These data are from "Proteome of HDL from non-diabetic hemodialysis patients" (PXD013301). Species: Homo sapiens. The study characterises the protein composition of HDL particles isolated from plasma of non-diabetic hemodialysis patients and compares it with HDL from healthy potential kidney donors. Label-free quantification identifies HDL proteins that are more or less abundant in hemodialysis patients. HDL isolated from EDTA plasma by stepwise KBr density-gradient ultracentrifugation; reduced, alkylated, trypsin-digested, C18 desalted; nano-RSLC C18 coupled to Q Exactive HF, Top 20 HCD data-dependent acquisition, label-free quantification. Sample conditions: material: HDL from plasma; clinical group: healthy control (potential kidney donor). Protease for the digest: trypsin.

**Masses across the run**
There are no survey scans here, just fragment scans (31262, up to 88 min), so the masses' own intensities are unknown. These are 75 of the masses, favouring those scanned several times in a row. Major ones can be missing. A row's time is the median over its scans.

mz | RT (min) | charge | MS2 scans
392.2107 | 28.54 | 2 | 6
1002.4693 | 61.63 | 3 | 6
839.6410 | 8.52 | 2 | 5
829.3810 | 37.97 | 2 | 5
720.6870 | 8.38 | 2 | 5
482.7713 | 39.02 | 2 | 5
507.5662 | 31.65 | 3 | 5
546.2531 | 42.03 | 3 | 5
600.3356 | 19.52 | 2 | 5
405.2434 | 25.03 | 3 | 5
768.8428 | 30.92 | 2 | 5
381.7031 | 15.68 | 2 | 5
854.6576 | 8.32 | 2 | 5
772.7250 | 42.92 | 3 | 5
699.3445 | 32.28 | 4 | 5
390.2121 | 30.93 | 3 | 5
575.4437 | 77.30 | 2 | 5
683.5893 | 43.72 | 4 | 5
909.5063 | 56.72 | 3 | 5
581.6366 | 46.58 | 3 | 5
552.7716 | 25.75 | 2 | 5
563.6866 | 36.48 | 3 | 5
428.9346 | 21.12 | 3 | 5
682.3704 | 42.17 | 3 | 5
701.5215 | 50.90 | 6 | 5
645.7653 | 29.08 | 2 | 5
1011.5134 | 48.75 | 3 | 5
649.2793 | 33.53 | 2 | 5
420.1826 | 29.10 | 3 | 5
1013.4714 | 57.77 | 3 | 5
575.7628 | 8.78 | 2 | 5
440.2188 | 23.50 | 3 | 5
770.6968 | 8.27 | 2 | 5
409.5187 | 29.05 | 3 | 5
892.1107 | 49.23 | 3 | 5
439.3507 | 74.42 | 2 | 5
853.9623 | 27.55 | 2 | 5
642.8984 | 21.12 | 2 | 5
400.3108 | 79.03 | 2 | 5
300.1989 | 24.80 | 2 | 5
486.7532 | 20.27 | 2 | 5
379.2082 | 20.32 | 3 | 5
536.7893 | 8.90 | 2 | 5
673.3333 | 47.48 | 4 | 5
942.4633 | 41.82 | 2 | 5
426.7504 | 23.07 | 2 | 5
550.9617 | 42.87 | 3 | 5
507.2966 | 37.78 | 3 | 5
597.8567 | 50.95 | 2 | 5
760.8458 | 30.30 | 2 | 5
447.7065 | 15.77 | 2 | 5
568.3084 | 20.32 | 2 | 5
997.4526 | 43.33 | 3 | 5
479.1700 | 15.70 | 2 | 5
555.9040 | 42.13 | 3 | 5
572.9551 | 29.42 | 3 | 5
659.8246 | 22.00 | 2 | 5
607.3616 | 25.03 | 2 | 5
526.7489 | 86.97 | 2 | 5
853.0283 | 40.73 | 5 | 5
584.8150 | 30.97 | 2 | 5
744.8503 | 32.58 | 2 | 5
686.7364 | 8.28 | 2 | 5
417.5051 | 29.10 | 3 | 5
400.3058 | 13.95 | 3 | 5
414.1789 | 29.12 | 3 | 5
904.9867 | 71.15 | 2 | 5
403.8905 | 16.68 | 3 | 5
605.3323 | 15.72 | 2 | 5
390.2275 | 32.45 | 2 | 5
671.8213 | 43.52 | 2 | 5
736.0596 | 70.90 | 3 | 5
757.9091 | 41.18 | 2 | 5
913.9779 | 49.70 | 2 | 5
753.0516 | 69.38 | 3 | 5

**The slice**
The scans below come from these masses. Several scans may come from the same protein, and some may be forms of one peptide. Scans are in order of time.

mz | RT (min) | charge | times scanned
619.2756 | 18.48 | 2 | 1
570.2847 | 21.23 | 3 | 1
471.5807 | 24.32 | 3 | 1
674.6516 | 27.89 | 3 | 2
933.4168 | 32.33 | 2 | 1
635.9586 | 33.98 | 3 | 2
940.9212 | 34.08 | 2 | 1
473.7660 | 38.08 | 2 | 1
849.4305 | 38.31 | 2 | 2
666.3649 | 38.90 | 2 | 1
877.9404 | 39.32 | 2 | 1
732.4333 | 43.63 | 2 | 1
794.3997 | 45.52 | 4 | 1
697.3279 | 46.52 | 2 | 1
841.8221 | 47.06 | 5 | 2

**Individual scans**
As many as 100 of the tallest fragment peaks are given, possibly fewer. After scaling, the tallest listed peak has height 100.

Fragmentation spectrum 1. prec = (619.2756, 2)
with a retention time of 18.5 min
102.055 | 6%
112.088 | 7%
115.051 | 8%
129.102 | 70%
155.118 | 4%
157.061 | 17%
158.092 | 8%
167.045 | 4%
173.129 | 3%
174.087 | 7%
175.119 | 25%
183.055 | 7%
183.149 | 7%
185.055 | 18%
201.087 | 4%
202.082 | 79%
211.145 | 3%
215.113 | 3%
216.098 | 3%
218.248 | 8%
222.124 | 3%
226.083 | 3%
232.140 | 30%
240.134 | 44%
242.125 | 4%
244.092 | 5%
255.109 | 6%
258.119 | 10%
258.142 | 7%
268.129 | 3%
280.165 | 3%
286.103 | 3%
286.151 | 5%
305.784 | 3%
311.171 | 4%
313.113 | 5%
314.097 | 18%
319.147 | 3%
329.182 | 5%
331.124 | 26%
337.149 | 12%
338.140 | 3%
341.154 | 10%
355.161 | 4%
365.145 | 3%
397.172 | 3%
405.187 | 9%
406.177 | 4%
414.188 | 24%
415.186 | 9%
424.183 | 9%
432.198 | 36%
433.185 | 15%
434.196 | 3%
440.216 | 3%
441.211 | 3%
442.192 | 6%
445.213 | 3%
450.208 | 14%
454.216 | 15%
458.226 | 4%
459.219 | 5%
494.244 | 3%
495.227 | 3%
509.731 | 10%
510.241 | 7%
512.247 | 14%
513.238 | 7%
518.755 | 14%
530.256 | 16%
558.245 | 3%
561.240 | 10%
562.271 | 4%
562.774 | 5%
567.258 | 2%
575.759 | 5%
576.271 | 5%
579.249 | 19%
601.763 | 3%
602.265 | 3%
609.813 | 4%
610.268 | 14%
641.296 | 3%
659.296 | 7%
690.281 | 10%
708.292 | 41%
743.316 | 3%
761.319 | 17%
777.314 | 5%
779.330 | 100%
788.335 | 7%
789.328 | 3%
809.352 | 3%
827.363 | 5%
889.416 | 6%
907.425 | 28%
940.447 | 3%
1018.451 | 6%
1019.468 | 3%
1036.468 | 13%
Top hit: SNEKAEEW[Dioxidation]GR [0.90]
From: Serum amyloid A-4 protein (SAA4, P35542)
Annotation: imm(E) at 102.06 | imm(R-NH3) at 112.09 | y1-NH3 at 158.09 | a2 at 174.09 | y1 at 175.12 | b2-NH3 at 185.06 | AE internal at 201.09 | b2 at 202.08 | y2-NH3 at 215.11 | NE-CO internal at 216.10 | NE-H2O internal at 226.08 | y2 at 232.14 | EK-H2O internal at 240.13 | NE internal at 244.09 | EK internal at 258.14 | EKA-H2O internal at 311.17 | b3-H2O at 313.11 | b3-NH3 at 314.10 | EKA internal at 329.18 | b3 at 331.12 | y3-H2O at 432.20 | y3-NH3 at 433.19 | b4-H2O at 441.21 | b4-NH3 at 442.19 | y7-H2O(2+) at 445.21 | y3 at 450.21 | y7(2+) at 454.22 | EKAE internal at 458.23 | b4 at 459.22 | y8-H2O(2+) at 509.73 | b5-H2O at 512.25 | b5 at 530.26 | y4-H2O at 561.24 | y9(2+) at 575.76 | y4 at 579.25 | prec-H2O(2+) at 610.27 | b6 at 659.30 | y5-H2O at 690.28 | y5 at 708.29 | y6-H2O at 761.32 | y6 at 779.33 | b7 at 788.34 | y7-H2O at 889.42 | y7 at 907.43 | y8-H2O at 1018.45 | y8 at 1036.47

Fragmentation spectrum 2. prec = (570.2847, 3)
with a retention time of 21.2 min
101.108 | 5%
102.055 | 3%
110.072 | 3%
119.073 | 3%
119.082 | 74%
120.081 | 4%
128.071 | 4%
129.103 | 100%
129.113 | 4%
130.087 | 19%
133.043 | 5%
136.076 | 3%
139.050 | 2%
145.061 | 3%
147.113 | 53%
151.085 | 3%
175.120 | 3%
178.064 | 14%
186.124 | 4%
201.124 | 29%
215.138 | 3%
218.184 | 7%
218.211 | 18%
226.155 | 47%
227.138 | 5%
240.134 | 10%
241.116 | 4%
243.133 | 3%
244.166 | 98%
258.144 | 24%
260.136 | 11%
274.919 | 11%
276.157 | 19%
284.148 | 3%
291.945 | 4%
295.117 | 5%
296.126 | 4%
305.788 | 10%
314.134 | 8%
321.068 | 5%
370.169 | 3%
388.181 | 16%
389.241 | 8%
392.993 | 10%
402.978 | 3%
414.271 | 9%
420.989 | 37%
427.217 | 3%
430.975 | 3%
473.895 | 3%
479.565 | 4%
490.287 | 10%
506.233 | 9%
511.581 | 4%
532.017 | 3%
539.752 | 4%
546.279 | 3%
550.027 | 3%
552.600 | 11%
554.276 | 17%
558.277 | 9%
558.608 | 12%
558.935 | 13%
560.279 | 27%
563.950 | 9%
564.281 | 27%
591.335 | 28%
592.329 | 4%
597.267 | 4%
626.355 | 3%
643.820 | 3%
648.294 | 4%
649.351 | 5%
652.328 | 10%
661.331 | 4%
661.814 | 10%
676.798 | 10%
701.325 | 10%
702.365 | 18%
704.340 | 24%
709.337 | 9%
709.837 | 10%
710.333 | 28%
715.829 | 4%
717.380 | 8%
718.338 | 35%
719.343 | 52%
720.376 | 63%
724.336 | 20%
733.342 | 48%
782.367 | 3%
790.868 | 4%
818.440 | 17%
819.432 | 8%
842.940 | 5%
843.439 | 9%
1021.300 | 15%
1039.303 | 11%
Top hit: SGKDPDRFRPDGLPK and an aluminium ion in place of three protons (+23.958 Da), position not fixed by the fragments [0.90]
From: Serum amyloid A-4 protein (SAA4, P35542)
Annotation: imm(K) at 101.11 | imm(F) at 120.08 | y1-H2O at 129.10 | imm(R) at 129.11 | y1-NH3 at 130.09 | b2 at 145.06 | y1 at 147.11 | y2-H2O at 226.16 | y2-NH3 at 227.14 | y2 at 244.17 | b4-H2O at 370.17 | b4 at 388.18 | y4 at 414.27 | y12(3+) at 479.57 | prec-H2O(3+) at 564.28 | y6 at 626.36 | b11(2+) at 648.29 | y11-H2O(2+) at 652.33 | y11(2+) at 661.33 | b12(2+) at 676.80 | y12-H2O(2+) at 709.84 | y12-NH3(2+) at 710.33 | b13-H2O(2+) at 724.34 | b13(2+) at 733.34

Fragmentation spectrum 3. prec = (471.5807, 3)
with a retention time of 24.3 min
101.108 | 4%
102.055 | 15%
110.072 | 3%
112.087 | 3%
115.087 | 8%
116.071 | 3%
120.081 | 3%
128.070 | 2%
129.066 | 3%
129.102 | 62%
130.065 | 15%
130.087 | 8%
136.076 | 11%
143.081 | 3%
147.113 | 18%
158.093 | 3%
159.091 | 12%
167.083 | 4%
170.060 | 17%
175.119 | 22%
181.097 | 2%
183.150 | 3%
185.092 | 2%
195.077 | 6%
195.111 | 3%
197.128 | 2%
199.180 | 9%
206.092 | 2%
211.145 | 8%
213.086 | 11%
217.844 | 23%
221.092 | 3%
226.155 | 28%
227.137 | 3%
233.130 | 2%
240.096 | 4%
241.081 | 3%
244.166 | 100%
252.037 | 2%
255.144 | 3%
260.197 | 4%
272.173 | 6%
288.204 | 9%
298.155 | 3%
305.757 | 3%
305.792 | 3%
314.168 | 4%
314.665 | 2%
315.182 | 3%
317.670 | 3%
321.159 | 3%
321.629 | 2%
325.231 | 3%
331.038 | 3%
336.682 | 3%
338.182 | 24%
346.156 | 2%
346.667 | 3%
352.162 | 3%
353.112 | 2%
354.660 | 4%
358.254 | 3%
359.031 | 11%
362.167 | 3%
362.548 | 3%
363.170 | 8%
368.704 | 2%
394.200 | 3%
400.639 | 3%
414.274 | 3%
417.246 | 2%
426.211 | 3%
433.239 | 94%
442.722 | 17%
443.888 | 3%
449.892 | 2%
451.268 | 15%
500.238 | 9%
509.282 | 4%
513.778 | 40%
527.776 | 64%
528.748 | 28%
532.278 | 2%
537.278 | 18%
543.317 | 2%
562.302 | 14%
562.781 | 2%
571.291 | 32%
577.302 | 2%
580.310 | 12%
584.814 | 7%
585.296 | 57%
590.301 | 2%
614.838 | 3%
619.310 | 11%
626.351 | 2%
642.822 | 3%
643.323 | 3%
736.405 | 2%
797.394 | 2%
Compared with scan 2, the neutral mass is about 296.11 Da lighter. Shared peaks include scan 2's y1, y2, y4 and y6. Shifted by that mass, divided by the ion's charge: scan 2's b11(2+) to 500.24 (b8(2+) here), b12(2+) to 528.75 (b9(2+) here), b13(2+) to 585.30 (b10(2+) here).
Top hit: DPDRFRPDGLPK [0.99]
From: Serum amyloid A-4 protein (SAA4, P35542)
Annotation: imm(K) at 101.11 | imm(R-NH3) at 112.09 | imm(F) at 120.08 | y1-H2O at 129.10 | y1-NH3 at 130.09 | y1 at 147.11 | a2 at 185.09 | b2-H2O at 195.08 | b2 at 213.09 | y2-H2O at 226.16 | y2-NH3 at 227.14 | y2 at 244.17 | y9(3+) at 362.55 | b6(2+) at 394.20 | y4 at 414.27 | RPDG internal at 426.21 | y11(3+) at 433.24 | b7(2+) at 442.72 | b8(2+) at 500.24 | b9(2+) at 528.75 | y9(2+) at 543.32 | b10(2+) at 585.30 | y6 at 626.35

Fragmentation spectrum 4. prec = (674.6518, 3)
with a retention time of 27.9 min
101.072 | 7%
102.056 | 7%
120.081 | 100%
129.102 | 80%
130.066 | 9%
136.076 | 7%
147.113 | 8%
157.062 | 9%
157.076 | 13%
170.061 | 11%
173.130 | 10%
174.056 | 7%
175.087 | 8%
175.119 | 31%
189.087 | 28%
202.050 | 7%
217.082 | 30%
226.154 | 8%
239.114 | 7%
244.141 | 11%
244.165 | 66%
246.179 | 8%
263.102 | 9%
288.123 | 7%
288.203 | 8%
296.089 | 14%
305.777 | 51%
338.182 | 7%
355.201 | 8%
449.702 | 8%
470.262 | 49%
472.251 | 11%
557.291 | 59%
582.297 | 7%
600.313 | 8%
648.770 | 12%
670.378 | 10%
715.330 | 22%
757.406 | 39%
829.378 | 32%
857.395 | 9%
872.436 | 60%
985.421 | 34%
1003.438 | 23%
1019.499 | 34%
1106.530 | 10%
Top hit: SRIDQDNSSFDSLSPEPK [0.99]
From: Angiopoietin-related protein 3 (ANGPTL3, Q9Y5C1)
Annotation: imm(Q) at 101.07 | imm(E) at 102.06 | imm(F) at 120.08 | y1-H2O at 129.10 | y1 at 147.11 | y2-H2O at 226.15 | b2 at 244.14 | y2 at 244.17 | FD internal at 263.10 | y3-H2O at 355.20 | b8-H2O(2+) at 449.70 | y4 at 470.26 | b4 at 472.25 | y5 at 557.29 | b5-H2O at 582.30 | b5 at 600.31 | y6 at 670.38 | b6 at 715.33 | y7 at 757.41 | b7 at 829.38 | y8 at 872.44 | b9-H2O at 985.42 | b9 at 1003.44 | y9 at 1019.50 | y10 at 1106.53

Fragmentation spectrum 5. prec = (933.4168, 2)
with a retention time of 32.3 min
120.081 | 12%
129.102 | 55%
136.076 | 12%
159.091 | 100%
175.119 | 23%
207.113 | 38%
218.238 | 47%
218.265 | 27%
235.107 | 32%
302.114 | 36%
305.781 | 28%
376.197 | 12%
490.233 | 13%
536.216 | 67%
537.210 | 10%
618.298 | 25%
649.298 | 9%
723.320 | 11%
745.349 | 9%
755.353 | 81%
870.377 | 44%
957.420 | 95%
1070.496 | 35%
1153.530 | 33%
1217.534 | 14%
Top hit: AYWDIM[Oxidation]ISN[Deamidated]HQNSNR [0.99]
From: Serum amyloid A-4 protein (SAA4, P35542)
Annotation: imm(Y) at 136.08 | imm(W) at 159.09 | y1 at 175.12 | a2 at 207.11 | b2 at 235.11 | WD internal at 302.11 | y3 at 376.20 | y4 at 490.23 | b4 at 536.22 | y5 at 618.30 | b5 at 649.30 | y12(2+) at 723.32 | y6 at 755.35 | y7 at 870.38 | y8 at 957.42 | y9 at 1070.50 | y10-CH4SO at 1153.53 | y10 at 1217.53

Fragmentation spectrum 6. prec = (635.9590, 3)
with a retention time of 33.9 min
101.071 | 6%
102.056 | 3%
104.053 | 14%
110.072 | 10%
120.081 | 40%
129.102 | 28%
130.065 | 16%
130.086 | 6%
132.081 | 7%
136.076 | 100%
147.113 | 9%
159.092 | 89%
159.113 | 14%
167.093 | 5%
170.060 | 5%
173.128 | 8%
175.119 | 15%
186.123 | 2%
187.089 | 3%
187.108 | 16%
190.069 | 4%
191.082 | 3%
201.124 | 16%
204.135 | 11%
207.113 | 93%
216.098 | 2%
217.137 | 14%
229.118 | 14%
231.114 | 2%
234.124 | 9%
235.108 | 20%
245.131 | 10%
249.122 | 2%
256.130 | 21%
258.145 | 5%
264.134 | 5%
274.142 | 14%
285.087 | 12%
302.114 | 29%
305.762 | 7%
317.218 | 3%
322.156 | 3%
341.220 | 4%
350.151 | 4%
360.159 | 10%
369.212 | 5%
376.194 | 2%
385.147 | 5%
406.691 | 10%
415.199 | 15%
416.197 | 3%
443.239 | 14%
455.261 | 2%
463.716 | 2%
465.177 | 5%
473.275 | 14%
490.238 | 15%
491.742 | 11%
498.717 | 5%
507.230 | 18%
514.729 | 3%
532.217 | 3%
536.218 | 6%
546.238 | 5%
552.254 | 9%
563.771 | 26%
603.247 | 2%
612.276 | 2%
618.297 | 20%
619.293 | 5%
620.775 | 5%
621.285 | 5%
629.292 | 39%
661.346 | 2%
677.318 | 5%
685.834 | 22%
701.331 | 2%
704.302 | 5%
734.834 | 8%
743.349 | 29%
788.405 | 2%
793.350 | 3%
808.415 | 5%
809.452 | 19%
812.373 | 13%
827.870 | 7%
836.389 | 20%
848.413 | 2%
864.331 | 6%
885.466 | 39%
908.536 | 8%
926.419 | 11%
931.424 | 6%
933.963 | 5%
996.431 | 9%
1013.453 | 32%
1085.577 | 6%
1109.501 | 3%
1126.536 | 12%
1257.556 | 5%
Relative to scan 5, this peptide measures about 40.04 Da heavier. The peaks in common include scan 5's b2, b4, y1, y3, y4 and y5. Shifted by that mass, divided by the ion's charge: scan 5's y12(2+) to 743.35.
Top hit: AYWDIMISNH[Carbamidomethyl]QNSNR [0.90]
From: Serum amyloid A-4 protein (SAA4, P35542)
Annotation: imm(Q) at 101.07 | imm(M) at 104.05 | imm(H) at 110.07 | imm(Y) at 136.08 | imm(W) at 159.09 | IS-CO internal at 173.13 | y1 at 175.12 | IS internal at 201.12 | a2 at 207.11 | IM-CO internal at 217.14 | DI internal at 229.12 | b2 at 235.11 | IM internal at 245.13 | WD internal at 302.11 | YW-CO internal at 322.16 | YW internal at 350.15 | DIM internal at 360.16 | y3 at 376.19 | y6(2+) at 406.69 | WDI internal at 415.20 | y7(2+) at 463.72 | YWD internal at 465.18 | y4 at 490.24 | y8-NH3(2+) at 498.72 | y8(2+) at 507.23 | b4 at 536.22 | WDIM internal at 546.24 | y9(2+) at 563.77 | y5 at 618.30 | y10-NH3(2+) at 620.78 | y10(2+) at 629.29 | y11-NH3(2+) at 677.32 | y11(2+) at 685.83 | y12-NH3(2+) at 734.83 | y12(2+) at 743.35 | y6 at 812.37 | y13-NH3(2+) at 827.87 | y13(2+) at 836.39 | y7 at 926.42 | y8-NH3 at 996.43 | y8 at 1013.45 | y9-NH3 at 1109.50 | y9 at 1126.54

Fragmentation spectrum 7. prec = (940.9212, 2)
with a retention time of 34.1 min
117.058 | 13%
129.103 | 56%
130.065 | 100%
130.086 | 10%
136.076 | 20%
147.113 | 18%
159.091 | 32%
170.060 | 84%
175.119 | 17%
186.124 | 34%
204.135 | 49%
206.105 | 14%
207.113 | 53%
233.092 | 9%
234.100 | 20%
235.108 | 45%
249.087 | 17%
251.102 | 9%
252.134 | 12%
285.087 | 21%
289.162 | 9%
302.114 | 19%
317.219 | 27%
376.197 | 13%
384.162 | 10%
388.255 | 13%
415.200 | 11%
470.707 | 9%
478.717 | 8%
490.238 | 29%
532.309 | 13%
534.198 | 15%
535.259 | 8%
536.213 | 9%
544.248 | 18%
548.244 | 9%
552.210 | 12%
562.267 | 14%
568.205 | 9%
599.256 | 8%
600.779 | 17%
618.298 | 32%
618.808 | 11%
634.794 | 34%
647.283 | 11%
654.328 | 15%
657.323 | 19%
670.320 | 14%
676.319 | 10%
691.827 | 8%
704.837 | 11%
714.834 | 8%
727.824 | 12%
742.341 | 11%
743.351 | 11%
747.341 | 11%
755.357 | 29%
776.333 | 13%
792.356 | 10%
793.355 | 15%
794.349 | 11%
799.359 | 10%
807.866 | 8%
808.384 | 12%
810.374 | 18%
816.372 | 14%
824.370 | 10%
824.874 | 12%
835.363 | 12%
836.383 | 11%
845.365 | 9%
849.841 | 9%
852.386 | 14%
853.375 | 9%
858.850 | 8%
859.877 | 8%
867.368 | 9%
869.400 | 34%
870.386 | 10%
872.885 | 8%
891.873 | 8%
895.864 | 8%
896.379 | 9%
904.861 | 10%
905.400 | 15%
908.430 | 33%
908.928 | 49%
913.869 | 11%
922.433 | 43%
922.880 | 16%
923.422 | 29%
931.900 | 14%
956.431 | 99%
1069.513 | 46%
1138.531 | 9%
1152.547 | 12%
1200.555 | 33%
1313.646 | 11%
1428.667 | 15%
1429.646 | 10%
Compared with scan 6, the neutral mass is about 25.03 Da lighter. Shared peaks include scan 6's b2, y1, y3, y4 and y5.
Top hit: AYW[Dioxidation]DIMISNHQNSNR [0.90]
From: Serum amyloid A-4 protein (SAA4, P35542)
Annotation: imm(Y) at 136.08 | imm(W) at 159.09 | y1 at 175.12 | a2 at 207.11 | b2 at 235.11 | y2 at 289.16 | y3 at 376.20 | y8(2+) at 478.72 | y4 at 490.24 | y9(2+) at 535.26 | b4 at 568.21 | y10(2+) at 600.78 | y5 at 618.30 | y11(2+) at 657.32 | y12(2+) at 714.83 | y6 at 755.36 | y7 at 869.40 | y14(2+) at 905.40 | y8 at 956.43 | y9 at 1069.51 | y10 at 1200.56 | y11 at 1313.65 | y12 at 1428.67

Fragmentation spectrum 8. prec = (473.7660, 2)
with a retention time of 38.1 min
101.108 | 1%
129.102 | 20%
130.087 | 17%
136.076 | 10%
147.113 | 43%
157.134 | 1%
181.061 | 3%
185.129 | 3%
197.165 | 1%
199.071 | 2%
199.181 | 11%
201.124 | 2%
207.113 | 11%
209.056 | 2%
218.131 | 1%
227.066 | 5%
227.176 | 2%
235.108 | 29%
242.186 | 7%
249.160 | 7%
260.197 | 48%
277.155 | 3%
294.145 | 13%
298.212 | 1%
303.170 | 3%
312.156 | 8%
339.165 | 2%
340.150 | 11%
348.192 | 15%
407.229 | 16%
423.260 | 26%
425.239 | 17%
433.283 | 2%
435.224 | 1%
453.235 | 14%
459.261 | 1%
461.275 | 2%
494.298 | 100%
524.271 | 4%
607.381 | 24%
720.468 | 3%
Top hit: [Gln->pyro-Glu]-QVELLAYK [0.25]
From: Pericentrin (PCNT, O95613), if the peptide is right
Annotation: imm(K) at 101.11 | y1-H2O at 129.10 | y1-NH3 at 130.09 | imm(Y) at 136.08 | y1 at 147.11 | LA-CO internal at 157.13 | LA internal at 185.13 | LL-CO internal at 199.18 | AY-CO internal at 207.11 | LL internal at 227.18 | AY internal at 235.11 | LLA internal at 298.21 | a3 at 312.16 | b3 at 340.15 | LAY internal at 348.19 | a4 at 425.24 | b4-H2O at 435.22 | b4 at 453.24 | LLAY internal at 461.28 | y4 at 494.30 | y5 at 607.38

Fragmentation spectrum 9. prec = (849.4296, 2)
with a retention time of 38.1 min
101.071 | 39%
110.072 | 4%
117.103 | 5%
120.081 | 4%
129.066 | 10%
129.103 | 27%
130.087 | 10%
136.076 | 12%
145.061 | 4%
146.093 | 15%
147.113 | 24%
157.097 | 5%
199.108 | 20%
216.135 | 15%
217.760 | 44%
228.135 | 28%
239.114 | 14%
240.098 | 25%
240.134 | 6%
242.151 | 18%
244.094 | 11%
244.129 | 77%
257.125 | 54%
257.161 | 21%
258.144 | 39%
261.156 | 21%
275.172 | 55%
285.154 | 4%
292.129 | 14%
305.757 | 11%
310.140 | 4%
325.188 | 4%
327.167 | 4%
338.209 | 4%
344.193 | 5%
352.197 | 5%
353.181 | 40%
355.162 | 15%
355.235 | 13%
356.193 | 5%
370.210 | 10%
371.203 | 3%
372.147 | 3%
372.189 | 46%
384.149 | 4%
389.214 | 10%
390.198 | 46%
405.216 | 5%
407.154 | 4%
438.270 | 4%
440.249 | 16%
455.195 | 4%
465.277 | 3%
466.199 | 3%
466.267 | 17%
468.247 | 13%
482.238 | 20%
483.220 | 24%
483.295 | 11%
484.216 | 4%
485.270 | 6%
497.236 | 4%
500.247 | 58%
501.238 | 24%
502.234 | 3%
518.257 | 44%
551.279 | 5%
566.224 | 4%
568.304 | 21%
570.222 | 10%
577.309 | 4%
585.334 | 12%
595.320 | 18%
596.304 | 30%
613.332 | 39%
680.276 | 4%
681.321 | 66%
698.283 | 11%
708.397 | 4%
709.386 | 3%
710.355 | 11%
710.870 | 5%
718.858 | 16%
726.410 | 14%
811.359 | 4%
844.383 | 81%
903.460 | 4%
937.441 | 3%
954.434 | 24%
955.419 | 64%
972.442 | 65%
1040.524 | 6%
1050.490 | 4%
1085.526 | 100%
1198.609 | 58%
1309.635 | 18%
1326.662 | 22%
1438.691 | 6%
Top hit: SGVQQLIQYYQDQK [0.99]
From: Apolipoprotein F (APOF, Q13790)
Annotation: imm(Q) at 101.07 | y1-H2O at 129.10 | y1-NH3 at 130.09 | imm(Y) at 136.08 | b2 at 145.06 | y1 at 147.11 | GV internal at 157.10 | a3 at 216.14 | VQ internal at 228.14 | QL internal at 242.15 | QD internal at 244.09 | b3 at 244.13 | QQ internal at 257.13 | y2-H2O at 257.16 | y2-NH3 at 258.14 | y2 at 275.17 | GVQ internal at 285.15 | QY internal at 292.13 | a4 at 344.19 | b4-NH3 at 355.16 | QLI internal at 355.24 | VQQ internal at 356.19 | QQL internal at 370.21 | b4 at 372.19 | y3 at 390.20 | IQY internal at 405.22 | YQD internal at 407.15 | QYY internal at 455.20 | b5-H2O at 482.24 | b5-NH3 at 483.22 | QQLI internal at 483.30 | b5 at 500.25 | y4 at 518.26 | YYQD internal at 570.22 | a6 at 585.33 | b6-H2O at 595.32 | b6-NH3 at 596.30 | b6 at 613.33 | y5 at 681.32 | b7-H2O at 708.40 | b7-NH3 at 709.39 | y11-H2O(2+) at 718.86 | b7 at 726.41 | y6 at 844.38 | y7-H2O at 954.43 | y7-NH3 at 955.42 | y7 at 972.44 | y8 at 1085.53 | y9 at 1198.61 | y10-NH3 at 1309.64 | y10 at 1326.66

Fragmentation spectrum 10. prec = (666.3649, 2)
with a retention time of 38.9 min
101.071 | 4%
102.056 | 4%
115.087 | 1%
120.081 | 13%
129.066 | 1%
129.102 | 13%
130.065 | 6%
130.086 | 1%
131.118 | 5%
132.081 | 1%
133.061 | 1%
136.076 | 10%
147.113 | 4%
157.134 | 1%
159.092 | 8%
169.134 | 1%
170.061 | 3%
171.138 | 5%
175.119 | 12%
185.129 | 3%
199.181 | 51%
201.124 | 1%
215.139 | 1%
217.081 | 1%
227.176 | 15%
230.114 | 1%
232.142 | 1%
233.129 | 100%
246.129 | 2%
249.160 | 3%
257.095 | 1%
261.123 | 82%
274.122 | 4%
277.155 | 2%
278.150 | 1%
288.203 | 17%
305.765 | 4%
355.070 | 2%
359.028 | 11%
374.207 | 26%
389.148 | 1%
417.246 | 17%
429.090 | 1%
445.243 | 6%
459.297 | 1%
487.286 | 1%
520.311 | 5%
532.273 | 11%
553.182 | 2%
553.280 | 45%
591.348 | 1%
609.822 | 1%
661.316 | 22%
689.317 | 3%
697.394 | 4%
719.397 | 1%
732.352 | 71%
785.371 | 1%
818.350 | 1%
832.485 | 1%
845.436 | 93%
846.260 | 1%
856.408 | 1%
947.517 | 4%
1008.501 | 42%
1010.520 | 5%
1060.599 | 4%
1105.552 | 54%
Top hit: LLPYLAEDELR [0.99]
From: Platelet glycoprotein Ib beta chain (GP1BB, P13224)
Annotation: imm(E) at 102.06 | imm(Y) at 136.08 | LA-CO internal at 157.13 | y1 at 175.12 | LA internal at 185.13 | a2 at 199.18 | b2 at 227.18 | PY-CO internal at 233.13 | YL-CO internal at 249.16 | PY internal at 261.12 | YL internal at 277.16 | y2 at 288.20 | LPY internal at 374.21 | y3 at 417.25 | PYLA internal at 445.24 | a4 at 459.30 | b4 at 487.29 | y4 at 532.27 | y9(2+) at 553.28 | y10(2+) at 609.82 | y5 at 661.32 | PYLAED internal at 689.32 | y6 at 732.35 | y7 at 845.44 | y8 at 1008.50 | y9 at 1105.55
Apparently also in the isolation window: IC[Carbamidomethyl]LDLQAPLYK (2+, m/z 667.36): y1 at 147.11 | b2 at 274.12 | y4 at 520.31 | y5 at 591.35 | y8 at 947.52 | y9 at 1060.60

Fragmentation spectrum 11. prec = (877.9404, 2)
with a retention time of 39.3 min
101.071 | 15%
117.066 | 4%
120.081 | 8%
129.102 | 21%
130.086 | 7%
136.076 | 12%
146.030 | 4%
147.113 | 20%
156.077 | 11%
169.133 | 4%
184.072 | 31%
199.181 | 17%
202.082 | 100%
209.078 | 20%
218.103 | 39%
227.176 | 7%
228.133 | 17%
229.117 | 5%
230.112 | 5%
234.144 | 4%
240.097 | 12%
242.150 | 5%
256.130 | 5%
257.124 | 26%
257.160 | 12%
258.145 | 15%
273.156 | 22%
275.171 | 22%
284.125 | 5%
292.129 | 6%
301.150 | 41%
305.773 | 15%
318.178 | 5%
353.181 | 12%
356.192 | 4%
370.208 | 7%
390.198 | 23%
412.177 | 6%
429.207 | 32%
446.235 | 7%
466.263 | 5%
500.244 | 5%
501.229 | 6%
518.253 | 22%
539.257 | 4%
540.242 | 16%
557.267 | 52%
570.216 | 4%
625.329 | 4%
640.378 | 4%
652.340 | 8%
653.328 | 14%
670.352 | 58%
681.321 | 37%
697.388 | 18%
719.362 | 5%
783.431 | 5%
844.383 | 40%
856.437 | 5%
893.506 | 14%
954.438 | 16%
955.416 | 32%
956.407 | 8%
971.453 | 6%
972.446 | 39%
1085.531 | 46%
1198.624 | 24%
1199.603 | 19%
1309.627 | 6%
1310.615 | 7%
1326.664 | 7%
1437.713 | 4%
Compared with scan 9, this peptide measures about 57.02 Da heavier. The peaks in common include that scan's y2, y3, y4, y5, y6, y7, y8 and y10. Shifted by that mass: scan 9's b2 to 202.08, b3 to 301.15, b4 to 429.21, b5 to 557.27, b6 to 670.35.
Top hit: [Carbamidomethyl]-SGVQQLIQYYQDQK [0.70]
From: Apolipoprotein F (APOF, Q13790), if the peptide is right
Annotation: imm(Q) at 101.07 | a1 at 117.07 | y1-H2O at 129.10 | y1-NH3 at 130.09 | imm(Y) at 136.08 | y1 at 147.11 | b2-H2O at 184.07 | LI-CO internal at 199.18 | b2 at 202.08 | LI internal at 227.18 | VQ internal at 228.13 | QL internal at 242.15 | QQ internal at 257.12 | y2-H2O at 257.16 | y2-NH3 at 258.15 | a3 at 273.16 | y2 at 275.17 | QY internal at 292.13 | b3 at 301.15 | VQQ internal at 356.19 | QQL internal at 370.21 | y3 at 390.20 | b4-NH3 at 412.18 | b4 at 429.21 | y4-H2O at 500.24 | y4-NH3 at 501.23 | y4 at 518.25 | b5-H2O at 539.26 | b5-NH3 at 540.24 | b5 at 557.27 | YYQD internal at 570.22 | b6-H2O at 652.34 | b6-NH3 at 653.33 | b6 at 670.35 | y5 at 681.32 | y11-NH3(2+) at 719.36 | b7 at 783.43 | y6 at 844.38 | y7-H2O at 954.44 | y7-NH3 at 955.42 | y7 at 972.45 | y8 at 1085.53 | y10 at 1326.66 | y11-NH3 at 1437.71

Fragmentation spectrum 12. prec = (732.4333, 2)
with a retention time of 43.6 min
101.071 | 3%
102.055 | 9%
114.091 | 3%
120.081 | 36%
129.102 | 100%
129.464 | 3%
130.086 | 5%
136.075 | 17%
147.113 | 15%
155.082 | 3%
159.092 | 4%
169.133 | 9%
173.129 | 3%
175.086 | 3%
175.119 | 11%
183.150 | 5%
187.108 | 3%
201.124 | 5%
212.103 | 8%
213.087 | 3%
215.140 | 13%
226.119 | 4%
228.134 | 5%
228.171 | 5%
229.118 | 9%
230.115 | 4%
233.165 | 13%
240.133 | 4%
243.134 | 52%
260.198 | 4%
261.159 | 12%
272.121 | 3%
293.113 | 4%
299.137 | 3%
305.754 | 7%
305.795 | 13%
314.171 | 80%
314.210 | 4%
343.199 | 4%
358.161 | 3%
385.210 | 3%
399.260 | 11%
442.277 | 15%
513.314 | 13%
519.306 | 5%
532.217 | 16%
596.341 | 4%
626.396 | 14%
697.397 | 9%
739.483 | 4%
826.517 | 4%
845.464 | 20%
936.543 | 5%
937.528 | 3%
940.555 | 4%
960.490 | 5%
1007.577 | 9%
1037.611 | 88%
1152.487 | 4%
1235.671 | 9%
Top hit: LEALPNSLLAPLGR [0.99]
From: Insulin-like growth factor-binding protein complex acid labile subunit (IGFALS, P35858)
Annotation: imm(E) at 102.06 | SL-CO internal at 173.13 | y1 at 175.12 | SL internal at 201.12 | PN internal at 212.10 | a2 at 215.14 | b2 at 243.13 | PNS internal at 299.14 | b3 at 314.17 | y4 at 442.28 | y5 at 513.31 | y10(2+) at 519.31 | PNSLLA internal at 596.34 | y6 at 626.40 | y7 at 739.48 | y8 at 826.52 | y9 at 940.56 | y10 at 1037.61

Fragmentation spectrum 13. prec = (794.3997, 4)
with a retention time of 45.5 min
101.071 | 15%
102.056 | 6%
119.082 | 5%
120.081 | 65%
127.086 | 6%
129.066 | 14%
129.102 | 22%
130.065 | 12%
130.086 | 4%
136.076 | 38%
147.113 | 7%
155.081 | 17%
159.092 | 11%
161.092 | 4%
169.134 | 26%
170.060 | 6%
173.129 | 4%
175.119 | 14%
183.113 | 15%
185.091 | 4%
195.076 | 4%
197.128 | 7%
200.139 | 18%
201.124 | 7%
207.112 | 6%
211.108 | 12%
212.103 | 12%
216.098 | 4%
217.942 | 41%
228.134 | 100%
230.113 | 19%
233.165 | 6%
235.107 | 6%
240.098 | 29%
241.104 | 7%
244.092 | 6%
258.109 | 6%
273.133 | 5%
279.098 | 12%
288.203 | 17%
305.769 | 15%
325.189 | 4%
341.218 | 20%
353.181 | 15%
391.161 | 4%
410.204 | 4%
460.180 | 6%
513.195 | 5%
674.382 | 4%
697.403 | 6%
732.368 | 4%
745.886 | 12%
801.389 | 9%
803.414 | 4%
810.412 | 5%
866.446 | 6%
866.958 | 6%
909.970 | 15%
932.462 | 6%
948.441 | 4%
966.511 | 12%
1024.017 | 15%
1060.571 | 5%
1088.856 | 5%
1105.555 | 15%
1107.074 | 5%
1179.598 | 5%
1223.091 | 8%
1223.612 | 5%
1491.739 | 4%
Top hit: LNIFDQSFYDLSLQTSEIKEEEKELR [0.99]
From: Angiopoietin-related protein 3 (ANGPTL3, Q9Y5C1)
Annotation: imm(Q) at 101.07 | imm(E) at 102.06 | imm(F) at 120.08 | imm(Y) at 136.08 | LS-CO internal at 173.13 | y1 at 175.12 | LS-H2O internal at 183.11 | a2 at 200.14 | LS internal at 201.12 | SF-CO internal at 207.11 | b2-NH3 at 211.11 | QT-H2O internal at 212.10 | QS internal at 216.10 | b2 at 228.13 | QT internal at 230.11 | SF internal at 235.11 | DQ internal at 244.09 | YD internal at 279.10 | y2 at 288.20 | b3 at 341.22 | FDQ internal at 391.16 | SFYD internal at 513.20 | y5 at 674.38 | y12(2+) at 745.89 | b7-NH3 at 801.39 | y6 at 803.41 | y14(2+) at 866.45 | y15(2+) at 909.97 | y7 at 932.46 | b8-NH3 at 948.44 | y16(2+) at 966.51 | y17(2+) at 1024.02 | y8 at 1060.57 | y18(2+) at 1105.56 | b25-H2O(2+) at 1491.74

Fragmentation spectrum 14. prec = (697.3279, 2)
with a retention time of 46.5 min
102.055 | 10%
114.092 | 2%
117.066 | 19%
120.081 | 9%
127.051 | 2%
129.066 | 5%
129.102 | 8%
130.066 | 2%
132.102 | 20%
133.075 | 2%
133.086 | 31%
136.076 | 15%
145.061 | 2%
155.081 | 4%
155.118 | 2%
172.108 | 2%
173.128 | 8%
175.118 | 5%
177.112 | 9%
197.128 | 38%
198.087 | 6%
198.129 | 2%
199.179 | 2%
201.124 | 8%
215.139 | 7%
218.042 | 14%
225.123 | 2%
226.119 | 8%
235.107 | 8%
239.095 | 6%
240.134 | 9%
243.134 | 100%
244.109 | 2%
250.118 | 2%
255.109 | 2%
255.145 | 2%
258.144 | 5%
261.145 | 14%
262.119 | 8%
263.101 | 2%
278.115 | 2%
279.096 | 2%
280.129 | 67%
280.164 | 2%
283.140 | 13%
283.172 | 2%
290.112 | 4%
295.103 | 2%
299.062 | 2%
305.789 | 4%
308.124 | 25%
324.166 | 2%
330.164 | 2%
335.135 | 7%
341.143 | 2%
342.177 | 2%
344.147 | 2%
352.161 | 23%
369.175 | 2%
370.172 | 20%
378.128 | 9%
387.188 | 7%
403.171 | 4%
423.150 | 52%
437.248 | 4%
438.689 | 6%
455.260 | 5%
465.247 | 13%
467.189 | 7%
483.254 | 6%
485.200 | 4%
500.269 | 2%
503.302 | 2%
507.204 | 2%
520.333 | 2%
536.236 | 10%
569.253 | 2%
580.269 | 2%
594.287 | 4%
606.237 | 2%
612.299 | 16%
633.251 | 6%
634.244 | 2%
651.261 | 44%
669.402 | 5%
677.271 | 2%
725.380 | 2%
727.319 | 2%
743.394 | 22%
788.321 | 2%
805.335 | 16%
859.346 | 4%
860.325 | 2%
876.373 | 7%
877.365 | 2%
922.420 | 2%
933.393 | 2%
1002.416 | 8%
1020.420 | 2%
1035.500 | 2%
Top hit: [Carbamidomethyl]-SYDLDPGAGSLEI [0.90]
From: Apolipoprotein F (APOF, Q13790)
Annotation: imm(E) at 102.06 | y1-H2O at 114.09 | a1 at 117.07 | GA internal at 129.07 | y1 at 132.10 | imm(Y) at 136.08 | b1 at 145.06 | PG internal at 155.08 | SL-CO internal at 173.13 | SL internal at 201.12 | PGA internal at 226.12 | GSL-H2O internal at 240.13 | y2-H2O at 243.13 | GSL internal at 258.14 | y2 at 261.15 | YD internal at 279.10 | a2 at 280.13 | PGAG internal at 283.14 | b2-H2O at 290.11 | b2 at 308.12 | SLE internal at 330.16 | DPGA internal at 341.14 | DLD internal at 344.15 | PGAGS internal at 370.17 | GSLE internal at 387.19 | b3 at 423.15 | PGAGSL internal at 483.25 | y5-H2O at 500.27 | YDLD internal at 507.20 | b4 at 536.24 | b5-H2O at 633.25 | b5 at 651.26 | y8-H2O at 725.38 | y8 at 743.39 | b7 at 805.34 | b8 at 876.37 | b9 at 933.39 | b10-H2O at 1002.42 | b10 at 1020.42

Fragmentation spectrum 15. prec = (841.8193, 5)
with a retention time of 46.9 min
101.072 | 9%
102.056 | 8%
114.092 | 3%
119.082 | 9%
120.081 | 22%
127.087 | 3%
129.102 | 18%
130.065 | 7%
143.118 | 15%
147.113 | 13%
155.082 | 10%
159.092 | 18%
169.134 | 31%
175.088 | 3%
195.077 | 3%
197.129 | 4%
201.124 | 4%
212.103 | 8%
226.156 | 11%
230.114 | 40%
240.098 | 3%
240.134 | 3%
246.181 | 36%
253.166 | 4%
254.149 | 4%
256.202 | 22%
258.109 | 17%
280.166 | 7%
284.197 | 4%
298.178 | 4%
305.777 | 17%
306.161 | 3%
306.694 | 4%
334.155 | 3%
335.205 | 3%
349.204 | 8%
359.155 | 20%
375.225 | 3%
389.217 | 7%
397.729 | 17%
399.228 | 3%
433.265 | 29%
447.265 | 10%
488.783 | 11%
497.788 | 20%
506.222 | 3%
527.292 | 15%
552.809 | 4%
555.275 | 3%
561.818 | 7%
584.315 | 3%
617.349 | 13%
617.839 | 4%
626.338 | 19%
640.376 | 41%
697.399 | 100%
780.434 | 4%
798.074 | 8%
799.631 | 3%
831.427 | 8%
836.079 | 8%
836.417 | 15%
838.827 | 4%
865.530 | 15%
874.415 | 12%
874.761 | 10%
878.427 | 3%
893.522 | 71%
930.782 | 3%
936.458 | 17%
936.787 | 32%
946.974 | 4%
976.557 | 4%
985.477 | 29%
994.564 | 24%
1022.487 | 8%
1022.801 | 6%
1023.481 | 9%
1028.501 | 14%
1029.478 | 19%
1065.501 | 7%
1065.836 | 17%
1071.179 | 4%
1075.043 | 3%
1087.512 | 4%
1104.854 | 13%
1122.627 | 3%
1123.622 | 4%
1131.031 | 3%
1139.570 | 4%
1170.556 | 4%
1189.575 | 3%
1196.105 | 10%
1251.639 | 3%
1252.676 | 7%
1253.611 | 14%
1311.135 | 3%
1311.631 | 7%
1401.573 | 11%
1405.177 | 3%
Top hit: no peptide assigned

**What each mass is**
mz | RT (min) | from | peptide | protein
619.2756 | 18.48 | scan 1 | SNEKAEEW[Dioxidation]GR | SAA4
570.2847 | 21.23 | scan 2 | SGKDPDRFRPDGLPK with an aluminium ion in place of three protons (+23.958 Da) (unlocalised) | SAA4
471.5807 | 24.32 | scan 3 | DPDRFRPDGLPK | SAA4
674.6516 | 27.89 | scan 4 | SRIDQDNSSFDSLSPEPK | ANGPTL3
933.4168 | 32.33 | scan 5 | AYWDIM[Oxidation]ISN[Deamidated]HQNSNR | SAA4
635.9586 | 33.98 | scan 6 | AYWDIMISNH[Carbamidomethyl]QNSNR | SAA4
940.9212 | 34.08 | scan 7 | AYW[Dioxidation]DIMISNHQNSNR | SAA4
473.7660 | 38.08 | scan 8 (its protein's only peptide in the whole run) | [Gln->pyro-Glu]-QVELLAYK (only a guess) | PCNT, if the peptide is right (rests on one peptide)
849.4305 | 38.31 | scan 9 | SGVQQLIQYYQDQK | APOF
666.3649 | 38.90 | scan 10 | LLPYLAEDELR | GP1BB
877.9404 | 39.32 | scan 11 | [Carbamidomethyl]-SGVQQLIQYYQDQK (uncertain) | APOF, if the peptide is right
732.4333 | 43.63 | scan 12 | LEALPNSLLAPLGR | IGFALS
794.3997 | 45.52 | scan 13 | LNIFDQSFYDLSLQTSEIKEEEKELR | ANGPTL3
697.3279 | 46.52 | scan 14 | [Carbamidomethyl]-SYDLDPGAGSLEI | APOF
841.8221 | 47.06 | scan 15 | unassigned | -

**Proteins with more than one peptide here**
- Scans 1, 2, 3, 5, 6 and 7: 4 peptides of Serum amyloid A-4 protein (SAA4, P35542). These scans cover residues 38-52 and 104-128 of its 130 residues.
- Scans 4 and 13: 2 peptides of Angiopoietin-related protein 3 (ANGPTL3, Q9Y5C1). These scans cover residues 17-34 and 75-100 of its 460 residues.
- Scans 9 and 14: 2 peptides of Apolipoprotein F (APOF, Q13790). These scans cover residues 251-264 and 314-326 of its 326 residues. Scan 11 may belong here too.